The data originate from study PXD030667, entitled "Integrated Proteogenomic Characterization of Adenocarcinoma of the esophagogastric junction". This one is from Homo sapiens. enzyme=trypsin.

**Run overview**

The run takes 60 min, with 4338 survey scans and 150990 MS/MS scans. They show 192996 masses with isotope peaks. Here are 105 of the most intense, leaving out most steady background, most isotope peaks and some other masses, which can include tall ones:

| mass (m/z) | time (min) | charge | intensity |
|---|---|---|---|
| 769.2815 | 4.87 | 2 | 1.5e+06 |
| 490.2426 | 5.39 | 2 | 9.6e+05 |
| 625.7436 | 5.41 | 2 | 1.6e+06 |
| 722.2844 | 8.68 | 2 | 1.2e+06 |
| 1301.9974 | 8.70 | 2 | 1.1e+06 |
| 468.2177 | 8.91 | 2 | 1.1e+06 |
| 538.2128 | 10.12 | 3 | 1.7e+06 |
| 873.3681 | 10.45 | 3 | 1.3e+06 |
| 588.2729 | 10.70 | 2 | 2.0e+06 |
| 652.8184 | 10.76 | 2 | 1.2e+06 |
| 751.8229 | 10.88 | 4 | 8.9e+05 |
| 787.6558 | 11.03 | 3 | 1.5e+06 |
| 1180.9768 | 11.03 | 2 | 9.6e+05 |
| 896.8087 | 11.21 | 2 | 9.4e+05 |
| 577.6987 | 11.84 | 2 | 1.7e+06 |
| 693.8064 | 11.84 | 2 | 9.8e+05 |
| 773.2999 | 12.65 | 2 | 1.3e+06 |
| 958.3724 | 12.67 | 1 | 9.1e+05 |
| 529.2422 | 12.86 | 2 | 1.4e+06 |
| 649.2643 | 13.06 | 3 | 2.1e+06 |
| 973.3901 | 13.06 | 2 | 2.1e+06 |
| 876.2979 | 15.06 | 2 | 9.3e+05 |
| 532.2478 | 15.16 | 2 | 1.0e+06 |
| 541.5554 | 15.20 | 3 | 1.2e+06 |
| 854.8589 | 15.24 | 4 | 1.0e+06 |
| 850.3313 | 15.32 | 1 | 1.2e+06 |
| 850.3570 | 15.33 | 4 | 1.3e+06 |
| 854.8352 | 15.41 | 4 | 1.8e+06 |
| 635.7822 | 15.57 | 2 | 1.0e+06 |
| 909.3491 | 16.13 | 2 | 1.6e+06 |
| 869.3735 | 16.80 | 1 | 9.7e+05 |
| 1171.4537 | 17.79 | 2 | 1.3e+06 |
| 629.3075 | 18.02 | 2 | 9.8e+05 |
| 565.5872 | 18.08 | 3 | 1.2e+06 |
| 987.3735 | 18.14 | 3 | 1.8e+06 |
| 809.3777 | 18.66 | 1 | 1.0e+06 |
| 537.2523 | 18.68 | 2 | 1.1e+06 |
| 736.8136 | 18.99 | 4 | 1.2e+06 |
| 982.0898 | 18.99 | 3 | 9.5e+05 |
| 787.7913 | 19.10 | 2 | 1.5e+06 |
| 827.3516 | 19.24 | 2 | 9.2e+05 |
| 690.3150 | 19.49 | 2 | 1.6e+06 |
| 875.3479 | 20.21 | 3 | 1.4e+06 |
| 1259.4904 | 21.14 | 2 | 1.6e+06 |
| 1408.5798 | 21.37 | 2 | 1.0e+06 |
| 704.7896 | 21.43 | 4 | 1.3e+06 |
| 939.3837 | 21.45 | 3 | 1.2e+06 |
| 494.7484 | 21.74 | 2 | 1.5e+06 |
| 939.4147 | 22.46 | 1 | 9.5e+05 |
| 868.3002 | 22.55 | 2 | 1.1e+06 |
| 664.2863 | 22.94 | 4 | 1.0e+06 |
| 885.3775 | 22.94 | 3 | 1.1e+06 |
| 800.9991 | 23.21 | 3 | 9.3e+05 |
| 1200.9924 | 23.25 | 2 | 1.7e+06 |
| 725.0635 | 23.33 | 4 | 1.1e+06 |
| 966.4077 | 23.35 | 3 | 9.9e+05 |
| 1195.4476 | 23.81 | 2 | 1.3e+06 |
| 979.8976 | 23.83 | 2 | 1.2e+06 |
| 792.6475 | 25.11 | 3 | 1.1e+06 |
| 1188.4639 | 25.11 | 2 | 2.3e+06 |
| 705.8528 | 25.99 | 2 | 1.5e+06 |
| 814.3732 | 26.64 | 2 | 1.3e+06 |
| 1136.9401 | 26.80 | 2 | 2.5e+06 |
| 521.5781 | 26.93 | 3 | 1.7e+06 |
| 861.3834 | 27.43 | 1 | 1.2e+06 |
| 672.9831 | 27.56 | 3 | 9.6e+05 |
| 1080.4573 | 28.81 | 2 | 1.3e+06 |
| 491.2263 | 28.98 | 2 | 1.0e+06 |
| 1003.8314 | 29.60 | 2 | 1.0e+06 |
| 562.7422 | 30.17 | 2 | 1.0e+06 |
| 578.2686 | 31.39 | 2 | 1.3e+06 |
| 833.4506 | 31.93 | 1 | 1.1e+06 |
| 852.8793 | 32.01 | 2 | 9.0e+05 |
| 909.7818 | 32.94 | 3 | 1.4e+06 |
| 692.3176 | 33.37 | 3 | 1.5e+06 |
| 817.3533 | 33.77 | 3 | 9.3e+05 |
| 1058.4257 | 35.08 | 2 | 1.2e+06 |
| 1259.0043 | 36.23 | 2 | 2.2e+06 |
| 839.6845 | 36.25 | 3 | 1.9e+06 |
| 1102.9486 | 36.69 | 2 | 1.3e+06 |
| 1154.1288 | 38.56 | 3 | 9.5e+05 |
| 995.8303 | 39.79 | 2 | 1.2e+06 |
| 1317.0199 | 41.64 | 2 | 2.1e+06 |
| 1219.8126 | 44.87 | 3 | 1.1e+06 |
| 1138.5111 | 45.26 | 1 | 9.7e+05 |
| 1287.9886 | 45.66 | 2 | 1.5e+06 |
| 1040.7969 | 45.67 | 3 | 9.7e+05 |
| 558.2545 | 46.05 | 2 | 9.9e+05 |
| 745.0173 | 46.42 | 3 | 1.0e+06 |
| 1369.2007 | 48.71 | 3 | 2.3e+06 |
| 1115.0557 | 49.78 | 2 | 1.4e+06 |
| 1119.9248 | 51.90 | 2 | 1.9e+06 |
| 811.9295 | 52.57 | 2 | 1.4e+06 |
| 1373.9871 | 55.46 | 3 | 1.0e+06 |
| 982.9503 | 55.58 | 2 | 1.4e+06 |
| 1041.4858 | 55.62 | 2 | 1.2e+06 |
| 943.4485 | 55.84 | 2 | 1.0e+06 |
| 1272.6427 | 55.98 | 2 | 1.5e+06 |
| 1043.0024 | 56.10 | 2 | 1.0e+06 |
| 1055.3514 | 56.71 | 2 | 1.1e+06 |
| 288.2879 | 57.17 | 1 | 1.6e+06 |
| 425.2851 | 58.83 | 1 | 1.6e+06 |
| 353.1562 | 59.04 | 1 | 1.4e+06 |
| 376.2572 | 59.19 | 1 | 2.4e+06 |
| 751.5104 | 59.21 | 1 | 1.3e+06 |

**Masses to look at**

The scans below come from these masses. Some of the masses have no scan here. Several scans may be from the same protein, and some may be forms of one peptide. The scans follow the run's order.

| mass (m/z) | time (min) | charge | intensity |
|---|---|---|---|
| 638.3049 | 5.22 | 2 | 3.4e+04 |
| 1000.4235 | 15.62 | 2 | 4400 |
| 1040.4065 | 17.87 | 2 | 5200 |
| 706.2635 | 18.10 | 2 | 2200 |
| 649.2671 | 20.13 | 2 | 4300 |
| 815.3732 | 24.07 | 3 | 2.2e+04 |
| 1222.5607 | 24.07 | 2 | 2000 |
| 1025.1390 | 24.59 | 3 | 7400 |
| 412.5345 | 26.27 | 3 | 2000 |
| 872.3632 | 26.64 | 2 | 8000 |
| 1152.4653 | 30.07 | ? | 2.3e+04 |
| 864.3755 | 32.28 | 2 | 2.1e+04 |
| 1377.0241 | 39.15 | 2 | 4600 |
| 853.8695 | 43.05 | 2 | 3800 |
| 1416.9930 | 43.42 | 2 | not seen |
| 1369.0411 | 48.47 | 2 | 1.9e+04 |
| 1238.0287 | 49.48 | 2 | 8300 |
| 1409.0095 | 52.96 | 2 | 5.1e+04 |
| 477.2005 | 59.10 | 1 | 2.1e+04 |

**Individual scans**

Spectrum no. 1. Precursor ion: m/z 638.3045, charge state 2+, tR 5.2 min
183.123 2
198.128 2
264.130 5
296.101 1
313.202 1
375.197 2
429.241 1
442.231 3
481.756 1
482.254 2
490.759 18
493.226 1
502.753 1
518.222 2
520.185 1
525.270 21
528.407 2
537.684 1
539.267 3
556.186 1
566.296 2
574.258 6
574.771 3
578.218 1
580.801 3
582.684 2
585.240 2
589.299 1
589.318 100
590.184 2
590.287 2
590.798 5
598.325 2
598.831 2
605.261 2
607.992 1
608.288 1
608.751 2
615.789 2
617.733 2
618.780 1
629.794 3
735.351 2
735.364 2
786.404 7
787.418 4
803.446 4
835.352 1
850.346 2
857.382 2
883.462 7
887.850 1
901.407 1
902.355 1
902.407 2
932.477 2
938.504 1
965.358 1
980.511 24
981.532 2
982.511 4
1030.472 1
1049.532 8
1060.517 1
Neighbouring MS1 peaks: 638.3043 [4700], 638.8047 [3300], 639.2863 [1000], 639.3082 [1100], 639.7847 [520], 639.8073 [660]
Peak labels: y3 = 375.197; y8 = 883.462; y8++ = 442.231; y9 = 980.511; y9++ = 490.759; y10++ = 574.258; b2 = 296.101; b7 = 786.404; b8 = 901.407; b9 = 1030.472; y9-H2O++ = 481.756; y9-NH3++ = 482.254; y10-H3PO4 = 1049.532; y10-H3PO4++ = 525.270; b8-H3PO4 = 803.446; b9-H3PO4 = 932.477; parent-H3PO4++ = 589.318; parent-NH3++ = 629.794
Peptide call: KS(ph)PPPAKDEAR
Estimated probability: 99%
Protein: NAD-dependent protein deacetylase sirtuin-2 (SIRT2, Q8IXJ6)

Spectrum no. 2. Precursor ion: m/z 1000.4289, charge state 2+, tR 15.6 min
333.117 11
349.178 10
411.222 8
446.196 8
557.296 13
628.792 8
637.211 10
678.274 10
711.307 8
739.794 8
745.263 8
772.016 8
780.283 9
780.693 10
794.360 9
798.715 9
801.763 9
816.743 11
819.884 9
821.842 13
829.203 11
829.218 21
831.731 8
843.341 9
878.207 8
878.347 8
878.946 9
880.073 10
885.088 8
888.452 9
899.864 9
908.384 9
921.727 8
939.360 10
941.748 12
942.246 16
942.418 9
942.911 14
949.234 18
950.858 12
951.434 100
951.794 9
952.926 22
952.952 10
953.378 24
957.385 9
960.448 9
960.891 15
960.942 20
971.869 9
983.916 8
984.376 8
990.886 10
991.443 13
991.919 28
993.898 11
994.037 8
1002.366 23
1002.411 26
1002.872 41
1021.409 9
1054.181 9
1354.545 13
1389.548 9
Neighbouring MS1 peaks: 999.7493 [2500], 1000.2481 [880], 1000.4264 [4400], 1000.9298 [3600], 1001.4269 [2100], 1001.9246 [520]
Peak labels: y3 = 349.178; y8 = 957.385; y13 = 1354.545; b13++ = 628.792; y4-NH3 = 446.196; parent-H3PO4++ = 951.434; parent-NH3++ = 991.919
Peptide call: SIDTQTPGGADRGS(ph)NNSSR
Estimated probability: 35%
Close rivals: SIDTQTPGGADRGSNNS(ph)SR, 10%; SIDTQTPGGADRGSNNSS(ph)R, 10%; other, 45%
These differ only in where the modification sits.
Protein: Protein FAM117B (FAM117B, Q6P1L5), if the peptide is right

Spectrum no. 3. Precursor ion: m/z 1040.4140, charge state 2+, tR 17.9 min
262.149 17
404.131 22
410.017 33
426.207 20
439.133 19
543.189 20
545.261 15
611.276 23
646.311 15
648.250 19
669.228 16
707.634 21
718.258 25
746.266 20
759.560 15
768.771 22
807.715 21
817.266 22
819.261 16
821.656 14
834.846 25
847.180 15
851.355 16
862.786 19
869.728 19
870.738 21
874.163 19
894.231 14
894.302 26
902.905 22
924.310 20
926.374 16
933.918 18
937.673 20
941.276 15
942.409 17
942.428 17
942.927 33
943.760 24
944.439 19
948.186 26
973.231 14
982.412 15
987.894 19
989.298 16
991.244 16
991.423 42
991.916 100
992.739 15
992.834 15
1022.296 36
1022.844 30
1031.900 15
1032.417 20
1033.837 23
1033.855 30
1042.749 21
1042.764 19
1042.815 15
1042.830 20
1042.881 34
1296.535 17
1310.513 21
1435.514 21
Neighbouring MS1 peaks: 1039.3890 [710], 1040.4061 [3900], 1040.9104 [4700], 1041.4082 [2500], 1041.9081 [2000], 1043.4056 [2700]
Peak labels: y2 = 262.149; y4 = 543.189; y12++ = 669.228; b5 = 545.261; b6 = 646.311; y18-H2O++ = 987.894; parent-H3PO4++ = 991.423; parent-NH3++ = 1031.900; parent-H3PO4++ M+1 = 991.916
Peptide call: SIDTQTPGGADRGS(ph)NNS(ph)SR
Estimated probability: 40%
Close rivals: S(ph)IDTQTPGGADRGSNNS(ph)SR, 30%; other, 30%
These differ only in where the modification sits.
Protein: Protein FAM117B (FAM117B, Q6P1L5), if the peptide is right

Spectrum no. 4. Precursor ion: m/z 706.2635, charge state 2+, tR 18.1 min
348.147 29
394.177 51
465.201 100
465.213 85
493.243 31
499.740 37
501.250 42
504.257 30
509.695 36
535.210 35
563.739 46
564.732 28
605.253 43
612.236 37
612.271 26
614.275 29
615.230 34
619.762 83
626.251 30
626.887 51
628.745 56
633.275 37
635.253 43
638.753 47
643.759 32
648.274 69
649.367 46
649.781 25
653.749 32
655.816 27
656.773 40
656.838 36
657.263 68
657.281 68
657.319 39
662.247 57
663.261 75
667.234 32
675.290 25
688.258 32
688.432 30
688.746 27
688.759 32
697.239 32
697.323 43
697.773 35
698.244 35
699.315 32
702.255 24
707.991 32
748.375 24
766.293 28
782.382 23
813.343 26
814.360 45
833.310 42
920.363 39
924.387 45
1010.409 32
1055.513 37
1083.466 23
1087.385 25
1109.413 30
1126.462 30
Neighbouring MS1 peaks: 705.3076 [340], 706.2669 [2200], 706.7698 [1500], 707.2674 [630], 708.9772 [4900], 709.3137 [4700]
Peak labels: y3 = 394.177; y4 = 465.213; y5 = 612.271; y6 = 699.315; y7 = 813.343; y8-NH3 = 924.387; y11-H2O++ = 653.749; b6-H3PO4 = 615.230; b7-H3PO4 = 702.255; b9-H3PO4 = 920.363; b10-H2O = 1087.385; parent-H3PO4++ = 657.281
Peptide call: STDS(ph)QNSFASC(cam)K
Estimated probability: 40%
Close rivals: S(ph)TDSQNSFASC(cam)K, 30%; ST(ph)DSQNSFASC(cam)K, 20%
These differ only in where the modification sits.
Protein: 5-hydroxytryptamine receptor 1E (HTR1E, P28566)

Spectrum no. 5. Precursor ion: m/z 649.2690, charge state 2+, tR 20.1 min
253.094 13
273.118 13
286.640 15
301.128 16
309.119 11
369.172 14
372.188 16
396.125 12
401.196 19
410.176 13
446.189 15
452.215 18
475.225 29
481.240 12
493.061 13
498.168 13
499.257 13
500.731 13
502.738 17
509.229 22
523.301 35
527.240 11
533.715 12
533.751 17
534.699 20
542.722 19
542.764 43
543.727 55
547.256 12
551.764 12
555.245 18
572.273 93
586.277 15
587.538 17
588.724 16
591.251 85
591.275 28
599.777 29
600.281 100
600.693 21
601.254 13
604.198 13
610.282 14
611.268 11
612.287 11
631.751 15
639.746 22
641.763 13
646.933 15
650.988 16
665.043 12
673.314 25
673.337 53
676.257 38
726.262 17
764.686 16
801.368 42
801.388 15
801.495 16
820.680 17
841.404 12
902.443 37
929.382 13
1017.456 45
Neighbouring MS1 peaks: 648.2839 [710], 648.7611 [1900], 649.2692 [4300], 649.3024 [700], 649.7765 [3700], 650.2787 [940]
Peak labels: y5 = 475.225; y6 = 572.273; y6++ = 286.640; y7 = 673.337; y8 = 801.388; y8++ = 401.196; y9 = 902.443; y10 = 1017.456; y10++ = 509.229; b6 = 726.262; y2-NH3 = 273.118; y6-NH3 = 555.245; b5-H3PO4 = 527.240; a2 = 253.094; parent-H3PO4++ = 600.281; int(DTQT) = 446.189
Peptide call: S(ph)IDTQTPGGADR
Estimated probability: 99%
Protein: Protein FAM117B (FAM117B, Q6P1L5)

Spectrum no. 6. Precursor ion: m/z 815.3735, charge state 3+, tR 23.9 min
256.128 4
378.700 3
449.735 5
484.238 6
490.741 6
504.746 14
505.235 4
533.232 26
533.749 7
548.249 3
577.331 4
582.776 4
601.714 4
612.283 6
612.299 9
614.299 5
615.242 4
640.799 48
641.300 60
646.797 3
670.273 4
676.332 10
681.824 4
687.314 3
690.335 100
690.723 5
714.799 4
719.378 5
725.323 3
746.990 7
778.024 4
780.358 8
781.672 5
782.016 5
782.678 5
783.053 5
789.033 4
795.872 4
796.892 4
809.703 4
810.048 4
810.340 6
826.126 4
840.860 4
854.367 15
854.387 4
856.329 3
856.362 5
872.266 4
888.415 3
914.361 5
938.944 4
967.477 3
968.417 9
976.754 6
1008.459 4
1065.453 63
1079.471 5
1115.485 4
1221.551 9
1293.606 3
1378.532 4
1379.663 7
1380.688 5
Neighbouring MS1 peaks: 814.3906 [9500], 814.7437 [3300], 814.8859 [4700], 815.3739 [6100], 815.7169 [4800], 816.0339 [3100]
Peak labels: y6 = 670.273; y8 = 854.367; y9 = 968.417; y10 = 1065.453; y10++ = 533.232; y11++ = 582.776; y12 = 1221.551; y13++ = 646.797; b9++ = 504.746; b12++ = 612.299; b13++ = 640.799; b14 = 1379.663; b14++ = 690.335; b16++ = 795.872; y8-H3PO4++ = 378.700; y10-H3PO4 = 967.477; y10-H3PO4++ = 484.238; b14-NH3++ = 681.824; parent-NH3+++ = 809.703; b13++ M+1 = 641.300
Peptide call: REHASIDAQSGAGVPNPSTSAS(ph)PK
Estimated probability: 55%
Close rivals: REHASIDAQSGAGVPNPSTS(ph)ASPK, 20%; REHASIDAQSGAGVPNPST(ph)SASPK, 10%; REHASIDAQSGAGVPNPS(ph)TSASPK, 5%
These differ only in where the modification sits.
Protein: NAD-dependent protein deacetylase sirtuin-2 (SIRT2, Q8IXJ6)

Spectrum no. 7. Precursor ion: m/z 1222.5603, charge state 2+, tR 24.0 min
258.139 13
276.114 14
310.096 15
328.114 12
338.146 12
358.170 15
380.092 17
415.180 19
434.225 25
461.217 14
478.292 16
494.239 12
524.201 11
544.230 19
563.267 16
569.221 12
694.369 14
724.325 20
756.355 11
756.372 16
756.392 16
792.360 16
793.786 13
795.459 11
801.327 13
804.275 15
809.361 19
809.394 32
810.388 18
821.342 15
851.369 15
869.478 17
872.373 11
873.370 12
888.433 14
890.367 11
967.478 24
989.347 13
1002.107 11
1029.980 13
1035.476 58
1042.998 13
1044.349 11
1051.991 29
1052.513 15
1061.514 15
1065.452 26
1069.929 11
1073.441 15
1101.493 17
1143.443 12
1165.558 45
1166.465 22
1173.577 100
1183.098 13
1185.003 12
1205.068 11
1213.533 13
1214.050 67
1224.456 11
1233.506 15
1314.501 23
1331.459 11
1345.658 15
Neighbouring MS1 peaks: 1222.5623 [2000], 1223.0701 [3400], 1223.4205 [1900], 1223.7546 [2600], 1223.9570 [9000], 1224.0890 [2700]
Peak labels: y10 = 1065.452; b4 = 494.239; b6 = 694.369; b7 = 809.394; y8-H3PO4 = 756.392; y10-H3PO4 = 967.478; y17-H2O++ = 809.361; b5-H2O = 563.267; b7-NH3 = 792.360; b22-H3PO4++ = 1051.991; parent-H3PO4++ = 1173.577; parent-NH3++ = 1214.050; int(EHA) = 338.146
Peptide call: REHASIDAQSGAGVPNPSTSAS(ph)PK
Estimated probability: 60%
Close rivals: REHASIDAQSGAGVPNPSTS(ph)ASPK, 15%; REHASIDAQSGAGVPNPS(ph)TSASPK, 10%; REHASIDAQSGAGVPNPST(ph)SASPK, 5%
These differ only in where the modification sits.
Protein: NAD-dependent protein deacetylase sirtuin-2 (SIRT2, Q8IXJ6)

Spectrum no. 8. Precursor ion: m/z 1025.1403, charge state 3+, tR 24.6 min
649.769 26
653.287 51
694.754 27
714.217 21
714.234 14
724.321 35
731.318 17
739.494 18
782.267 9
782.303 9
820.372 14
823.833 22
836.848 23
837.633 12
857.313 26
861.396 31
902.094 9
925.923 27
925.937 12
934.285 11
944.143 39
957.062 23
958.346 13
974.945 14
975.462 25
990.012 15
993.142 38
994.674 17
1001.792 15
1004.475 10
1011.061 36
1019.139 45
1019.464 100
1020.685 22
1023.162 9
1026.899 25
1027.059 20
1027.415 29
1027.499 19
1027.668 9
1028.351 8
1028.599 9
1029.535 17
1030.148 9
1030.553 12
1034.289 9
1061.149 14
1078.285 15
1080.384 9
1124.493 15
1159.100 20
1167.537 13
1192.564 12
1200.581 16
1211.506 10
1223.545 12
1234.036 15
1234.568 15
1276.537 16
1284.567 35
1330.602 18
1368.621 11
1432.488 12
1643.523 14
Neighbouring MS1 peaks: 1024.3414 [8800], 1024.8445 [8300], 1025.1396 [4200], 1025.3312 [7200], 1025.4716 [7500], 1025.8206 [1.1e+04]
Peak labels: y9 = 1029.535; y15++ = 820.372; y17++ = 925.923; y18++ = 975.462; y27++ = 1368.621; b6 = 653.287; b7 = 724.321; b12 = 1124.493; b13 = 1223.545; b25-H3PO4++ = 1234.036; parent-H2O+++ = 1019.139; parent-NH3+++ = 1019.464
Peptide call: EHASIDAQSGAGVPNPSTSAS(ph)PKKS(ph)PPPAK
Estimated probability: 40%
Close rivals: EHASIDAQSGAGVPNPSTS(ph)ASPKKS(ph)PPPAK, 10%; EHASIDAQSGAGVPNPS(ph)TSASPKKS(ph)PPPAK, 5%; other, 45%
These differ only in where the modification sits.
Protein: NAD-dependent protein deacetylase sirtuin-2 (SIRT2, Q8IXJ6), if the peptide is right

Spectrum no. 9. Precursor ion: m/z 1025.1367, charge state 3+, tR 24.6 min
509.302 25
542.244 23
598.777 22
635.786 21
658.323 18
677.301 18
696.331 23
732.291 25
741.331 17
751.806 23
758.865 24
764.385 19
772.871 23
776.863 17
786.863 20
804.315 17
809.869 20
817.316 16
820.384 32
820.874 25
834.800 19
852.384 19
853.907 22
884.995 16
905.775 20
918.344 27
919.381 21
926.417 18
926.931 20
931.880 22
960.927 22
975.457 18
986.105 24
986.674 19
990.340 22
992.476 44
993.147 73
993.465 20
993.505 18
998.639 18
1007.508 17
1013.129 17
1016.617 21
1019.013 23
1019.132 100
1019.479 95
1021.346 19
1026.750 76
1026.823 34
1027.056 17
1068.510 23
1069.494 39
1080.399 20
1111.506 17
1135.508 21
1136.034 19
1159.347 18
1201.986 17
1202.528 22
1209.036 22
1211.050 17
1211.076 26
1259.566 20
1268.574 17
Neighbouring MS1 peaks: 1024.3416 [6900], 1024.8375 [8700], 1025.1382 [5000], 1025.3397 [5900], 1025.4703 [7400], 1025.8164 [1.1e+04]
Peak labels: y5 = 509.302; y10++ = 598.777; y15++ = 820.384; y18++ = 975.457; y22++ = 1111.506; y24++ = 1211.076; y25++ = 1268.574; b8 = 852.384; b17++ = 809.869; b23++ = 1135.508; y21-H3PO4++ = 1019.013; y24-NH3++ = 1202.528; y25-H2O++ = 1259.566; parent-H3PO4+++ = 992.476; parent-H2O+++ = 1019.132; parent-NH3+++ = 1019.479
Peptide call: EHASIDAQSGAGVPNPSTSAS(ph)PKKS(ph)PPPAK
Estimated probability: 60%
Close rivals: EHASIDAQSGAGVPNPSTS(ph)ASPKKS(ph)PPPAK, 5%; EHASIDAQSGAGVPNPS(ph)TSASPKKS(ph)PPPAK, 5%; other, 30%
These differ only in where the modification sits.
Protein: NAD-dependent protein deacetylase sirtuin-2 (SIRT2, Q8IXJ6), if the peptide is right

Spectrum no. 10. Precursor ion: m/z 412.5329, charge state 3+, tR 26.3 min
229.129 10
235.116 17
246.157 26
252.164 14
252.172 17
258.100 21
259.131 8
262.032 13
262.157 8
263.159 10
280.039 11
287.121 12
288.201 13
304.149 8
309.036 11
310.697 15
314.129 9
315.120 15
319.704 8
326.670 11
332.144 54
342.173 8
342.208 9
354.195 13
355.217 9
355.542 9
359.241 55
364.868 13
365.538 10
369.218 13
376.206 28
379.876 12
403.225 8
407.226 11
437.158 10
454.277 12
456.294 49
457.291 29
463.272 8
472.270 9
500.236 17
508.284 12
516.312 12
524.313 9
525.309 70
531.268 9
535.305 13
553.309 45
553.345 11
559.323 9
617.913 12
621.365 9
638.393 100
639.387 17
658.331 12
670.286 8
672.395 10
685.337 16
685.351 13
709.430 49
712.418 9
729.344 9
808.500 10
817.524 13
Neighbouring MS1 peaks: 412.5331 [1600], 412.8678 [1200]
Peak labels: no ion series assigned
Peptide call: none found

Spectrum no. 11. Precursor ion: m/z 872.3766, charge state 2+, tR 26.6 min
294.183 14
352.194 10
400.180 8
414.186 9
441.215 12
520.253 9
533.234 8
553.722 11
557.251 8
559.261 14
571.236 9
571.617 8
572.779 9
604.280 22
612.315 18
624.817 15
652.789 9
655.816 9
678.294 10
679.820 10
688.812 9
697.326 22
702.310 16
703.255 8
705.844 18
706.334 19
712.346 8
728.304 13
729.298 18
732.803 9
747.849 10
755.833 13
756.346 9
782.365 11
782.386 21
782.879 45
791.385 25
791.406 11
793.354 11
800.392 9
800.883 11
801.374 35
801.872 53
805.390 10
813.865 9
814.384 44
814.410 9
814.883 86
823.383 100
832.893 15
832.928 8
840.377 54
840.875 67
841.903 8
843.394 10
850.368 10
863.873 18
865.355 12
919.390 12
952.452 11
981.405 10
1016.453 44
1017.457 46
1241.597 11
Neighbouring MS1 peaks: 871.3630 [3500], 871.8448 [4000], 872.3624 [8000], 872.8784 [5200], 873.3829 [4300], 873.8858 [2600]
Peak labels: y2 = 294.183; y3 = 441.215; y4 = 604.280; y7 = 919.390; y8 = 1016.453; y9++ = 572.779; y10 = 1241.597; b6 = 728.304; y8-CH4SO = 952.452; y11-H3PO4++ = 655.816; y12-H3PO4++ = 706.334; parent-H3PO4++ = 823.383; parent-CH4SO++ = 840.377; parent-NH3++ = 863.873; parent-CH4SO++ M+1 = 840.875; y8 M+1 = 1017.457
Peptide call: YATS(ph)PKPNNSYM(ox)FK
Estimated probability: 90%
Close rivals: YAT(ph)SPKPNNSYM(ox)FK, 5%
These differ only in where the modification sits.
Protein: Protein FAM117B (FAM117B, Q6P1L5)

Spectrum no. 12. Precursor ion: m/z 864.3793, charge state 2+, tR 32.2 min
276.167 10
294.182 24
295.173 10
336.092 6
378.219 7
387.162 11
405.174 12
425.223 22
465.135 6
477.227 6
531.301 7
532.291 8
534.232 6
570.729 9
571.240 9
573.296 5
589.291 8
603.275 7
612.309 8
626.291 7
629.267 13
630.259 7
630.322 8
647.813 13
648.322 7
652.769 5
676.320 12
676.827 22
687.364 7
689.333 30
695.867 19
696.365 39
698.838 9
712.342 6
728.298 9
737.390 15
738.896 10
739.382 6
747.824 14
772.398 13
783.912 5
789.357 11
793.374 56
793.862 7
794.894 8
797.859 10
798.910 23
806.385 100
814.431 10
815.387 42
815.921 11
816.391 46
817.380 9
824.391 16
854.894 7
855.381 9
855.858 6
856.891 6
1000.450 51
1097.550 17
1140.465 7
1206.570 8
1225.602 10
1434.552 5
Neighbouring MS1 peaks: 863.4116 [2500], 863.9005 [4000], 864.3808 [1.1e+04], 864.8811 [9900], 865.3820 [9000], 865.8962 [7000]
Against scan 11, the neutral mass is about 15.99 Da lighter. Recurring here: scan 11's b6 and y2. Moved by the same mass: that scan's y3 to 425.223, y8 to 1000.450, y10 to 1225.602.
Peak labels: y2 = 294.182; y3 = 425.223; y6 = 789.357; y8 = 1000.450; y10 = 1225.602; b6 = 728.298; b10 = 1140.465; b10++ = 570.729; b12 = 1434.552; y2-H2O = 276.167; y11-H3PO4++ = 647.813; b4-H3PO4 = 405.174; b6-H3PO4 = 630.322; b11-H3PO4++ = 603.275; parent-H3PO4++ = 815.387; parent-H2O++ = 855.381; parent-NH3++ = 855.858
Peptide call: YATS(ph)PKPNNSYMFK
Estimated probability: 98%
Protein: Protein FAM117B (FAM117B, Q6P1L5)

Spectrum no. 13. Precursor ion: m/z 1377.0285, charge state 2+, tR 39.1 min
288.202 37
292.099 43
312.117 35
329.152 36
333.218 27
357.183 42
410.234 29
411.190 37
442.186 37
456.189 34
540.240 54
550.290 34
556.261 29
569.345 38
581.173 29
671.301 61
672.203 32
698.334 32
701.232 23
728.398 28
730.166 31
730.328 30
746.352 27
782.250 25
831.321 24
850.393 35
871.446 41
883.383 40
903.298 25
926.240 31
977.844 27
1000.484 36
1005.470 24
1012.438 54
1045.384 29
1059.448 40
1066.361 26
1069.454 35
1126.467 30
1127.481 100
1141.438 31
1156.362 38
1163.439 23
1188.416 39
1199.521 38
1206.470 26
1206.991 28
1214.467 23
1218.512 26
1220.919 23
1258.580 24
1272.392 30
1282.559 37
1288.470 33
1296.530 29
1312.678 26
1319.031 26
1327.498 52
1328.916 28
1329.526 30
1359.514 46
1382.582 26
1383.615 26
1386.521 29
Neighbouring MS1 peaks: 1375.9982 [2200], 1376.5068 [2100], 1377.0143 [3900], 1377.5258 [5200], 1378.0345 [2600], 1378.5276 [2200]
Peak labels: y2 = 288.202; y4 = 550.290; y7 = 883.383; y8 = 1012.438; y9 = 1069.454; y10 = 1126.467; y14 = 1382.582; y22++ = 1163.439; y25++ = 1327.498; b3 = 357.183; b6 = 671.301; y16-NH3++ = 831.321; y24-H3PO4++ = 1214.467; b4-NH3 = 411.190
Peptide call: VQEAQDSDSDS(ph)EGGAAGGEADM(ox)DFLR
Estimated probability: 40%
Close rivals: VQEAQDSDS(ph)DSEGGAAGGEADM(ox)DFLR, 30%; VQEAQDS(ph)DSDSEGGAAGGEADM(ox)DFLR, 20%
These differ only in where the modification sits.
Protein: NAD-dependent protein deacetylase sirtuin-2 (SIRT2, Q8IXJ6)

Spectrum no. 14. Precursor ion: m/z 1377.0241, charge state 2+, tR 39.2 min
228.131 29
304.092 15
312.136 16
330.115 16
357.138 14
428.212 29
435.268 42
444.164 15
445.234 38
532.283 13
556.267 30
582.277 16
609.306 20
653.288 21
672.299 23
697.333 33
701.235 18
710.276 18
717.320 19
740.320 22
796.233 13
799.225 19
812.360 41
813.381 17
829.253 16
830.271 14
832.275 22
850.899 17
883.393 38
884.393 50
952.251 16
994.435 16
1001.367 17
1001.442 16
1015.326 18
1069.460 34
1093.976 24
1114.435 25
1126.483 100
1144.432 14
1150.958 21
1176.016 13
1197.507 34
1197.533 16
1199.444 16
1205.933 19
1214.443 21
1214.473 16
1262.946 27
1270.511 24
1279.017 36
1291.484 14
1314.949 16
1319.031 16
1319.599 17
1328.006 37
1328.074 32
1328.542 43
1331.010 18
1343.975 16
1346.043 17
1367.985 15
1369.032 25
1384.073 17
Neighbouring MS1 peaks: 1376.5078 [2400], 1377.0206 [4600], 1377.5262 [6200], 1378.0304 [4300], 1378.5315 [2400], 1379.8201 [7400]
Peak labels: y3 = 435.268; y5 = 697.333; y6 = 812.360; y7 = 883.393; y9 = 1069.460; y10 = 1126.483; y11 = 1197.533; b2 = 228.131; b4 = 428.212; b5 = 556.267; y4-H2O = 532.283; y8-H2O = 994.435; y22-H3PO4++ = 1114.435; y24-H3PO4++ = 1214.473; b6-H2O = 653.288; b7-H2O = 740.320; b11-H3PO4 = 1144.432
Peptide call: VQEAQDSDSDS(ph)EGGAAGGEADM(ox)DFLR
Estimated probability: 40%
Close rivals: VQEAQDS(ph)DSDSEGGAAGGEADM(ox)DFLR, 25%; VQEAQDSDS(ph)DSEGGAAGGEADM(ox)DFLR, 20%
These differ only in where the modification sits.
Protein: NAD-dependent protein deacetylase sirtuin-2 (SIRT2, Q8IXJ6)

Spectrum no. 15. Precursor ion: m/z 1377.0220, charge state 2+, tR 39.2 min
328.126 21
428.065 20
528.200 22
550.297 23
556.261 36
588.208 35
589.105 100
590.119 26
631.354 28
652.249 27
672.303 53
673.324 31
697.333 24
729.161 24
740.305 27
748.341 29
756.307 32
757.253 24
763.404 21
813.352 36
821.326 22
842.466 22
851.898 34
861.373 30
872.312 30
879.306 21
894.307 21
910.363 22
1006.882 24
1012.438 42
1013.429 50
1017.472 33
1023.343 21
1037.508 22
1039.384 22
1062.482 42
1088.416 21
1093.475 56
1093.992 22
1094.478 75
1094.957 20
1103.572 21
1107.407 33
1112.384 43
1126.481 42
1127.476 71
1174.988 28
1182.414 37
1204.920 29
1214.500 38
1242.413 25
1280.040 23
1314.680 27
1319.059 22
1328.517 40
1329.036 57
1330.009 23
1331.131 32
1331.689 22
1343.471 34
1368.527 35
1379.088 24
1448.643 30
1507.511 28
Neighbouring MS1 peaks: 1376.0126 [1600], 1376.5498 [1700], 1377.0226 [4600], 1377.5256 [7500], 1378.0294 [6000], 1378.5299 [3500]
Peak labels: y4 = 550.297; y5 = 697.333; y8 = 1012.438; y10 = 1126.481; b11 = 1242.413; y10-CH4SO = 1062.482
Peptide call: VQEAQDSDSDS(ph)EGGAAGGEADM(ox)DFLR
Estimated probability: 30%
Close rivals: VQEAQDSDS(ph)DSEGGAAGGEADM(ox)DFLR, 15%; VQEAQDS(ph)DSDSEGGAAGGEADM(ox)DFLR, 15%; other, 40%
These differ only in where the modification sits.
Protein: NAD-dependent protein deacetylase sirtuin-2 (SIRT2, Q8IXJ6), if the peptide is right

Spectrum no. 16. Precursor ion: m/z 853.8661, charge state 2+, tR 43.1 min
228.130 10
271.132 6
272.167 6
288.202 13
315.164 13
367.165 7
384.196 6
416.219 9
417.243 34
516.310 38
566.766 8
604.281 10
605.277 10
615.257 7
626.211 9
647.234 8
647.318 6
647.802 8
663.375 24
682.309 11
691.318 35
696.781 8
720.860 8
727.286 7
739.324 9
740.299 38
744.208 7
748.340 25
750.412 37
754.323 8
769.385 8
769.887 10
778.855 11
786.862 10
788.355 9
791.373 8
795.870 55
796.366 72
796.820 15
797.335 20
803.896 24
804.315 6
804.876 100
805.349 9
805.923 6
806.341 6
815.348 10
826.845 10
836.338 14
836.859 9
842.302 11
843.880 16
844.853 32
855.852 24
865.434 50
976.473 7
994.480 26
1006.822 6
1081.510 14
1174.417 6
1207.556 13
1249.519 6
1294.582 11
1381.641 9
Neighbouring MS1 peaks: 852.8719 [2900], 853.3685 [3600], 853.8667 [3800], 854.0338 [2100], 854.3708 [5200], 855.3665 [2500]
Peak labels: y2 = 288.202; y3 = 417.243; y4 = 516.310; y5 = 663.375; y6 = 750.412; y7 = 865.434; y8 = 994.480; y9 = 1081.510; y12++ = 696.781; y13++ = 740.299; y14++ = 797.335; b2 = 228.130; b3 = 315.164; b6 = 626.211; b8 = 842.302; y8-H2O = 976.473; y11-H3PO4 = 1207.556; y11-H3PO4++ = 604.281; y12-H3PO4 = 1294.582; y12-H3PO4++ = 647.802; y13-H3PO4++ = 691.318; y14-H3PO4++ = 748.340; b7-H3PO4 = 615.257; parent-H3PO4++ = 804.876; parent-H2O++ = 844.853
Peptide call: LNSSGS(ph)SEDSFVEIR
Estimated probability: 90%
Close rivals: LNSS(ph)GSSEDSFVEIR, 10%
These differ only in where the modification sits.
Protein: Optineurin (OPTN, Q96CV9)

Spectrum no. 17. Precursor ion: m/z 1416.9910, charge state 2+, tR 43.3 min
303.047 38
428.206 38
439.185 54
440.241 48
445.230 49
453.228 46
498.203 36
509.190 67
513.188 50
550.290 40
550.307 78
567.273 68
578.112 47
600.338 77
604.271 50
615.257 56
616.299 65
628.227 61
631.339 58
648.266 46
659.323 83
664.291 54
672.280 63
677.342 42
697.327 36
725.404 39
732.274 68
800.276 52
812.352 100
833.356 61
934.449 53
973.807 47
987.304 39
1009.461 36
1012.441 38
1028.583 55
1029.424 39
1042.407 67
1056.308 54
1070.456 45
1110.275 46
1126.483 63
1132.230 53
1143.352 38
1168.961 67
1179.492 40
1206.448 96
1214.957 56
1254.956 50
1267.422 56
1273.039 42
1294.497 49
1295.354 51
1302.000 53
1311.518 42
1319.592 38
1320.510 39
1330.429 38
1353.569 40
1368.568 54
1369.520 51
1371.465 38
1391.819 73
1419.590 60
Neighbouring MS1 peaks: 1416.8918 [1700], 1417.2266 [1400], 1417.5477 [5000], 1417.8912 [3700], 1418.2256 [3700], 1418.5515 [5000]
Peak labels: y4 = 550.307; y5 = 697.327; y6 = 812.352; y8 = 1012.441; y10 = 1126.483; b4 = 428.206; y11-H2O = 1179.492
Peptide call: VQEAQDSDS(ph)DS(ph)EGGAAGGEADM(ox)DFLR
Estimated probability: 25%
Close rivals: VQEAQDS(ph)DSDS(ph)EGGAAGGEADM(ox)DFLR, 25%; VQEAQDS(ph)DS(ph)DSEGGAAGGEADM(ox)DFLR, 10%; other, 40%
These differ only in where the modification sits.
Protein: NAD-dependent protein deacetylase sirtuin-2 (SIRT2, Q8IXJ6), if the peptide is right

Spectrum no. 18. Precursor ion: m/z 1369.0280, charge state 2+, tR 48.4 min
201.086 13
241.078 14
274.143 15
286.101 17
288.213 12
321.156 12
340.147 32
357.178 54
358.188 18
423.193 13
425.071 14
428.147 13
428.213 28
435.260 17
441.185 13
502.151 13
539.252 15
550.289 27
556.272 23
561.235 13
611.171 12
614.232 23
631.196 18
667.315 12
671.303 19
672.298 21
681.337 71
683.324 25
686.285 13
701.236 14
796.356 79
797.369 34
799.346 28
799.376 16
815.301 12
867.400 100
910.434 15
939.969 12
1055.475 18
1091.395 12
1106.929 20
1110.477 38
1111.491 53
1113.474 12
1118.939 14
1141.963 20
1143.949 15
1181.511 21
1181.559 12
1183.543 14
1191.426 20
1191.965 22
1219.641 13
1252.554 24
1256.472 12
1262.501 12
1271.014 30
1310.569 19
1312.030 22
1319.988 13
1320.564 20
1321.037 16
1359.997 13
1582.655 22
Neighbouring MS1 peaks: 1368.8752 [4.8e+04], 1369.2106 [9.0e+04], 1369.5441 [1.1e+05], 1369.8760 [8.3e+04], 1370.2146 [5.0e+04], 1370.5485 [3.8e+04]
Peak labels: y4 = 550.289; y5 = 681.337; y6 = 796.356; y7 = 867.400; y10 = 1110.477; y11 = 1181.511; y12 = 1252.554; y16 = 1582.655; y21++ = 1091.395; b3 = 357.178; b4 = 428.213; b5 = 556.272; b6 = 671.303; y23-H3PO4++ = 1141.963; b3-NH3 = 340.147; b5-NH3 = 539.252; int(EA) = 201.086
Peptide call: VQEAQDS(ph)DSDSEGGAAGGEADMDFLR
Estimated probability: 40%
Close rivals: VQEAQDSDS(ph)DSEGGAAGGEADMDFLR, 35%; VQEAQDSDSDS(ph)EGGAAGGEADMDFLR, 10%
These differ only in where the modification sits.
Protein: NAD-dependent protein deacetylase sirtuin-2 (SIRT2, Q8IXJ6)

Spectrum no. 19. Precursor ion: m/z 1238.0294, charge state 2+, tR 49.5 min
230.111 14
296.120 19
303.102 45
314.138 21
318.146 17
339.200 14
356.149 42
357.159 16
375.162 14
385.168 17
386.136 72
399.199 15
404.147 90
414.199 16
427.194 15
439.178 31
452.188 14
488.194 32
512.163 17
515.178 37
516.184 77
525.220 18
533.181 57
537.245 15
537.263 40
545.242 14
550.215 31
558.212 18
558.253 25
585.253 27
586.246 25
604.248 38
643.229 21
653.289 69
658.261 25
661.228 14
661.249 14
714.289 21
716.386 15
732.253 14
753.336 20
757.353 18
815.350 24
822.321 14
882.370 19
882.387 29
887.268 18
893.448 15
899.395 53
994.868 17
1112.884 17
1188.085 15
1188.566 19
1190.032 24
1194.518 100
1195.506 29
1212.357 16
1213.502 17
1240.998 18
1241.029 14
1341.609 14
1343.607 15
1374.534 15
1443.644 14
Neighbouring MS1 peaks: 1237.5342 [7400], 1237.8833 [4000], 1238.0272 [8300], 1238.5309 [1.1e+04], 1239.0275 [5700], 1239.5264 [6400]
Peak labels: no ion series assigned
Peptide call: unidentified

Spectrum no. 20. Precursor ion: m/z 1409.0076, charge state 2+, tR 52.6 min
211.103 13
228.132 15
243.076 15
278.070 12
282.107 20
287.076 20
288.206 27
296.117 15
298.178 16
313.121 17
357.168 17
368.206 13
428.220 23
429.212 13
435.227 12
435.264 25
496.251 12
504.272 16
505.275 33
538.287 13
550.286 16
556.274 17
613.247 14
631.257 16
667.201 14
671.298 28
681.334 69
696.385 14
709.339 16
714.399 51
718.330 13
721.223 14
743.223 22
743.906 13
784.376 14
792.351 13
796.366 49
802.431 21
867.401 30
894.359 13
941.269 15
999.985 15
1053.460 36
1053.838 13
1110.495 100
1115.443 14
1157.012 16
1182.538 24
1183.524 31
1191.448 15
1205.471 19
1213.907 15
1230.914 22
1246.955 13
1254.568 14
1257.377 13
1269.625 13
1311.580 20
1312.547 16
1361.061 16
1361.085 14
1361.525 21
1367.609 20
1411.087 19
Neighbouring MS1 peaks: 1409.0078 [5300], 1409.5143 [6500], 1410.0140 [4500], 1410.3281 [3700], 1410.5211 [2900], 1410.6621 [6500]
Peak labels: y2 = 288.206; y3 = 435.264; y5 = 681.334; y6 = 796.366; y7 = 867.401; y9 = 1053.460; y10 = 1110.495; y23++ = 1230.914; b2 = 228.132; b4 = 428.220; b5 = 556.274; b6 = 671.298
Peptide call: VQEAQDSDS(ph)DS(ph)EGGAAGGEADMDFLR
Estimated probability: 35%
Close rivals: VQEAQDS(ph)DSDS(ph)EGGAAGGEADMDFLR, 30%; VQEAQDS(ph)DS(ph)DSEGGAAGGEADMDFLR, 25%
These differ only in where the modification sits.
Protein: NAD-dependent protein deacetylase sirtuin-2 (SIRT2, Q8IXJ6)

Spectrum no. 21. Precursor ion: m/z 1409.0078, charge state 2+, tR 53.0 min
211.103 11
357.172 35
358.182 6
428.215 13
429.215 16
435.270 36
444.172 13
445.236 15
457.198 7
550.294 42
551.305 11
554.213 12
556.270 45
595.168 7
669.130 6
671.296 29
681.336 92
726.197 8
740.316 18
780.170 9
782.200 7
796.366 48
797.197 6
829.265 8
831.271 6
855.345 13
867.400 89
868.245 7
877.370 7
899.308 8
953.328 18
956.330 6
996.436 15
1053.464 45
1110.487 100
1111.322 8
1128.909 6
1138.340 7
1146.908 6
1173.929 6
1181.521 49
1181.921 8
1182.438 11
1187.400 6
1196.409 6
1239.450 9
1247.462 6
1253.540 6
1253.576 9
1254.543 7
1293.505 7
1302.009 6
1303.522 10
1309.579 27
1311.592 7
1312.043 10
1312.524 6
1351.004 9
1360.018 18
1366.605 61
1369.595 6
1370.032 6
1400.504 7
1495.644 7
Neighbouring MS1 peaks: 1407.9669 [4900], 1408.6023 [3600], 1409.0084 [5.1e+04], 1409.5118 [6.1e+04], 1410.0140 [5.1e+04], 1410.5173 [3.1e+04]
Peak labels: y3 = 435.270; y4 = 550.294; y5 = 681.336; y6 = 796.366; y7 = 867.400; y8 = 996.436; y9 = 1053.464; y10 = 1110.487; y11 = 1181.521; y13 = 1309.579; y14 = 1366.605; y15 = 1495.644; b3 = 357.172; b4 = 428.215; b5 = 556.270; b6 = 671.296; b8 = 953.328; b7-H3PO4 = 740.316; b8-H3PO4 = 855.345; b10-NH3 = 1138.340; parent-H3PO4++ = 1360.018; parent-NH3++ = 1400.504; int(EAQD) = 444.172
Peptide call: VQEAQDS(ph)DSDS(ph)EGGAAGGEADMDFLR
Estimated probability: 50%
Close rivals: VQEAQDS(ph)DS(ph)DSEGGAAGGEADMDFLR, 40%; VQEAQDSDS(ph)DS(ph)EGGAAGGEADMDFLR, 5%
These differ only in where the modification sits.
Protein: NAD-dependent protein deacetylase sirtuin-2 (SIRT2, Q8IXJ6)

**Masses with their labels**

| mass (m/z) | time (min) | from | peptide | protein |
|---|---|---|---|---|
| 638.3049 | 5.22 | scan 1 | KS(ph)PPPAKDEAR | SIRT2 |
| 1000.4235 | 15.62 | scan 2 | SIDTQTPGGADRGS(ph)NNSSR (only a guess) | FAM117B, if the peptide is right |
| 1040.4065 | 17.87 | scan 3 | SIDTQTPGGADRGS(ph)NNS(ph)SR (only a guess) | FAM117B, if the peptide is right |
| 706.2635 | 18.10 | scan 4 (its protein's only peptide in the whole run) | STDS(ph)QNSFASC(cam)K (site uncertain) | HTR1E (rests on one peptide) |
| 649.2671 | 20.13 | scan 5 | S(ph)IDTQTPGGADR | FAM117B |
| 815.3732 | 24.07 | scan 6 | REHASIDAQSGAGVPNPSTSAS(ph)PK (site uncertain) | SIRT2 |
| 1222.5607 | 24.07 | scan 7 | REHASIDAQSGAGVPNPSTSAS(ph)PK (site uncertain) | SIRT2 |
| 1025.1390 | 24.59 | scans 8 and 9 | EHASIDAQSGAGVPNPSTSAS(ph)PKKS(ph)PPPAK (uncertain) | SIRT2, if the peptide is right |
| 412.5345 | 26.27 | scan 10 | unknown | - |
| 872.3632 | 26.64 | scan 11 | YATS(ph)PKPNNSYM(ox)FK (site uncertain) | FAM117B |
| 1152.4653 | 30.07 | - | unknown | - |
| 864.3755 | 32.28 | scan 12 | YATS(ph)PKPNNSYMFK | FAM117B |
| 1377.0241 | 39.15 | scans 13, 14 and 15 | VQEAQDSDSDS(ph)EGGAAGGEADM(ox)DFLR (site uncertain) | SIRT2 |
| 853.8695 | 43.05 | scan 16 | LNSSGS(ph)SEDSFVEIR (site uncertain) | OPTN |
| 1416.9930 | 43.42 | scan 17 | VQEAQDSDS(ph)DS(ph)EGGAAGGEADM(ox)DFLR (only a guess) | SIRT2, if the peptide is right |
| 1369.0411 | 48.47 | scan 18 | VQEAQDS(ph)DSDSEGGAAGGEADMDFLR (site uncertain) | SIRT2 |
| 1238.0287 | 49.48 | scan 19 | unknown | - |
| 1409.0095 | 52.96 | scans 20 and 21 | VQEAQDS(ph)DSDS(ph)EGGAAGGEADMDFLR (site uncertain) | SIRT2 |
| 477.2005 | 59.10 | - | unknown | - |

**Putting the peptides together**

- Scans 1, 6, 7, 13, 14, 18, 20 and 21: 3 peptides of NAD-dependent protein deacetylase sirtuin-2 (SIRT2, Q8IXJ6). These scans cover residues 17-42 and 347-381 of its 389 residues. Scans 8, 9, 15 and 17 may belong here too.
- Scans 5, 11 and 12: 2 peptides of Protein FAM117B (FAM117B, Q6P1L5). These scans cover residues 391-402 and 454-467 of its 589 residues. Scans 2 and 3 may belong here too.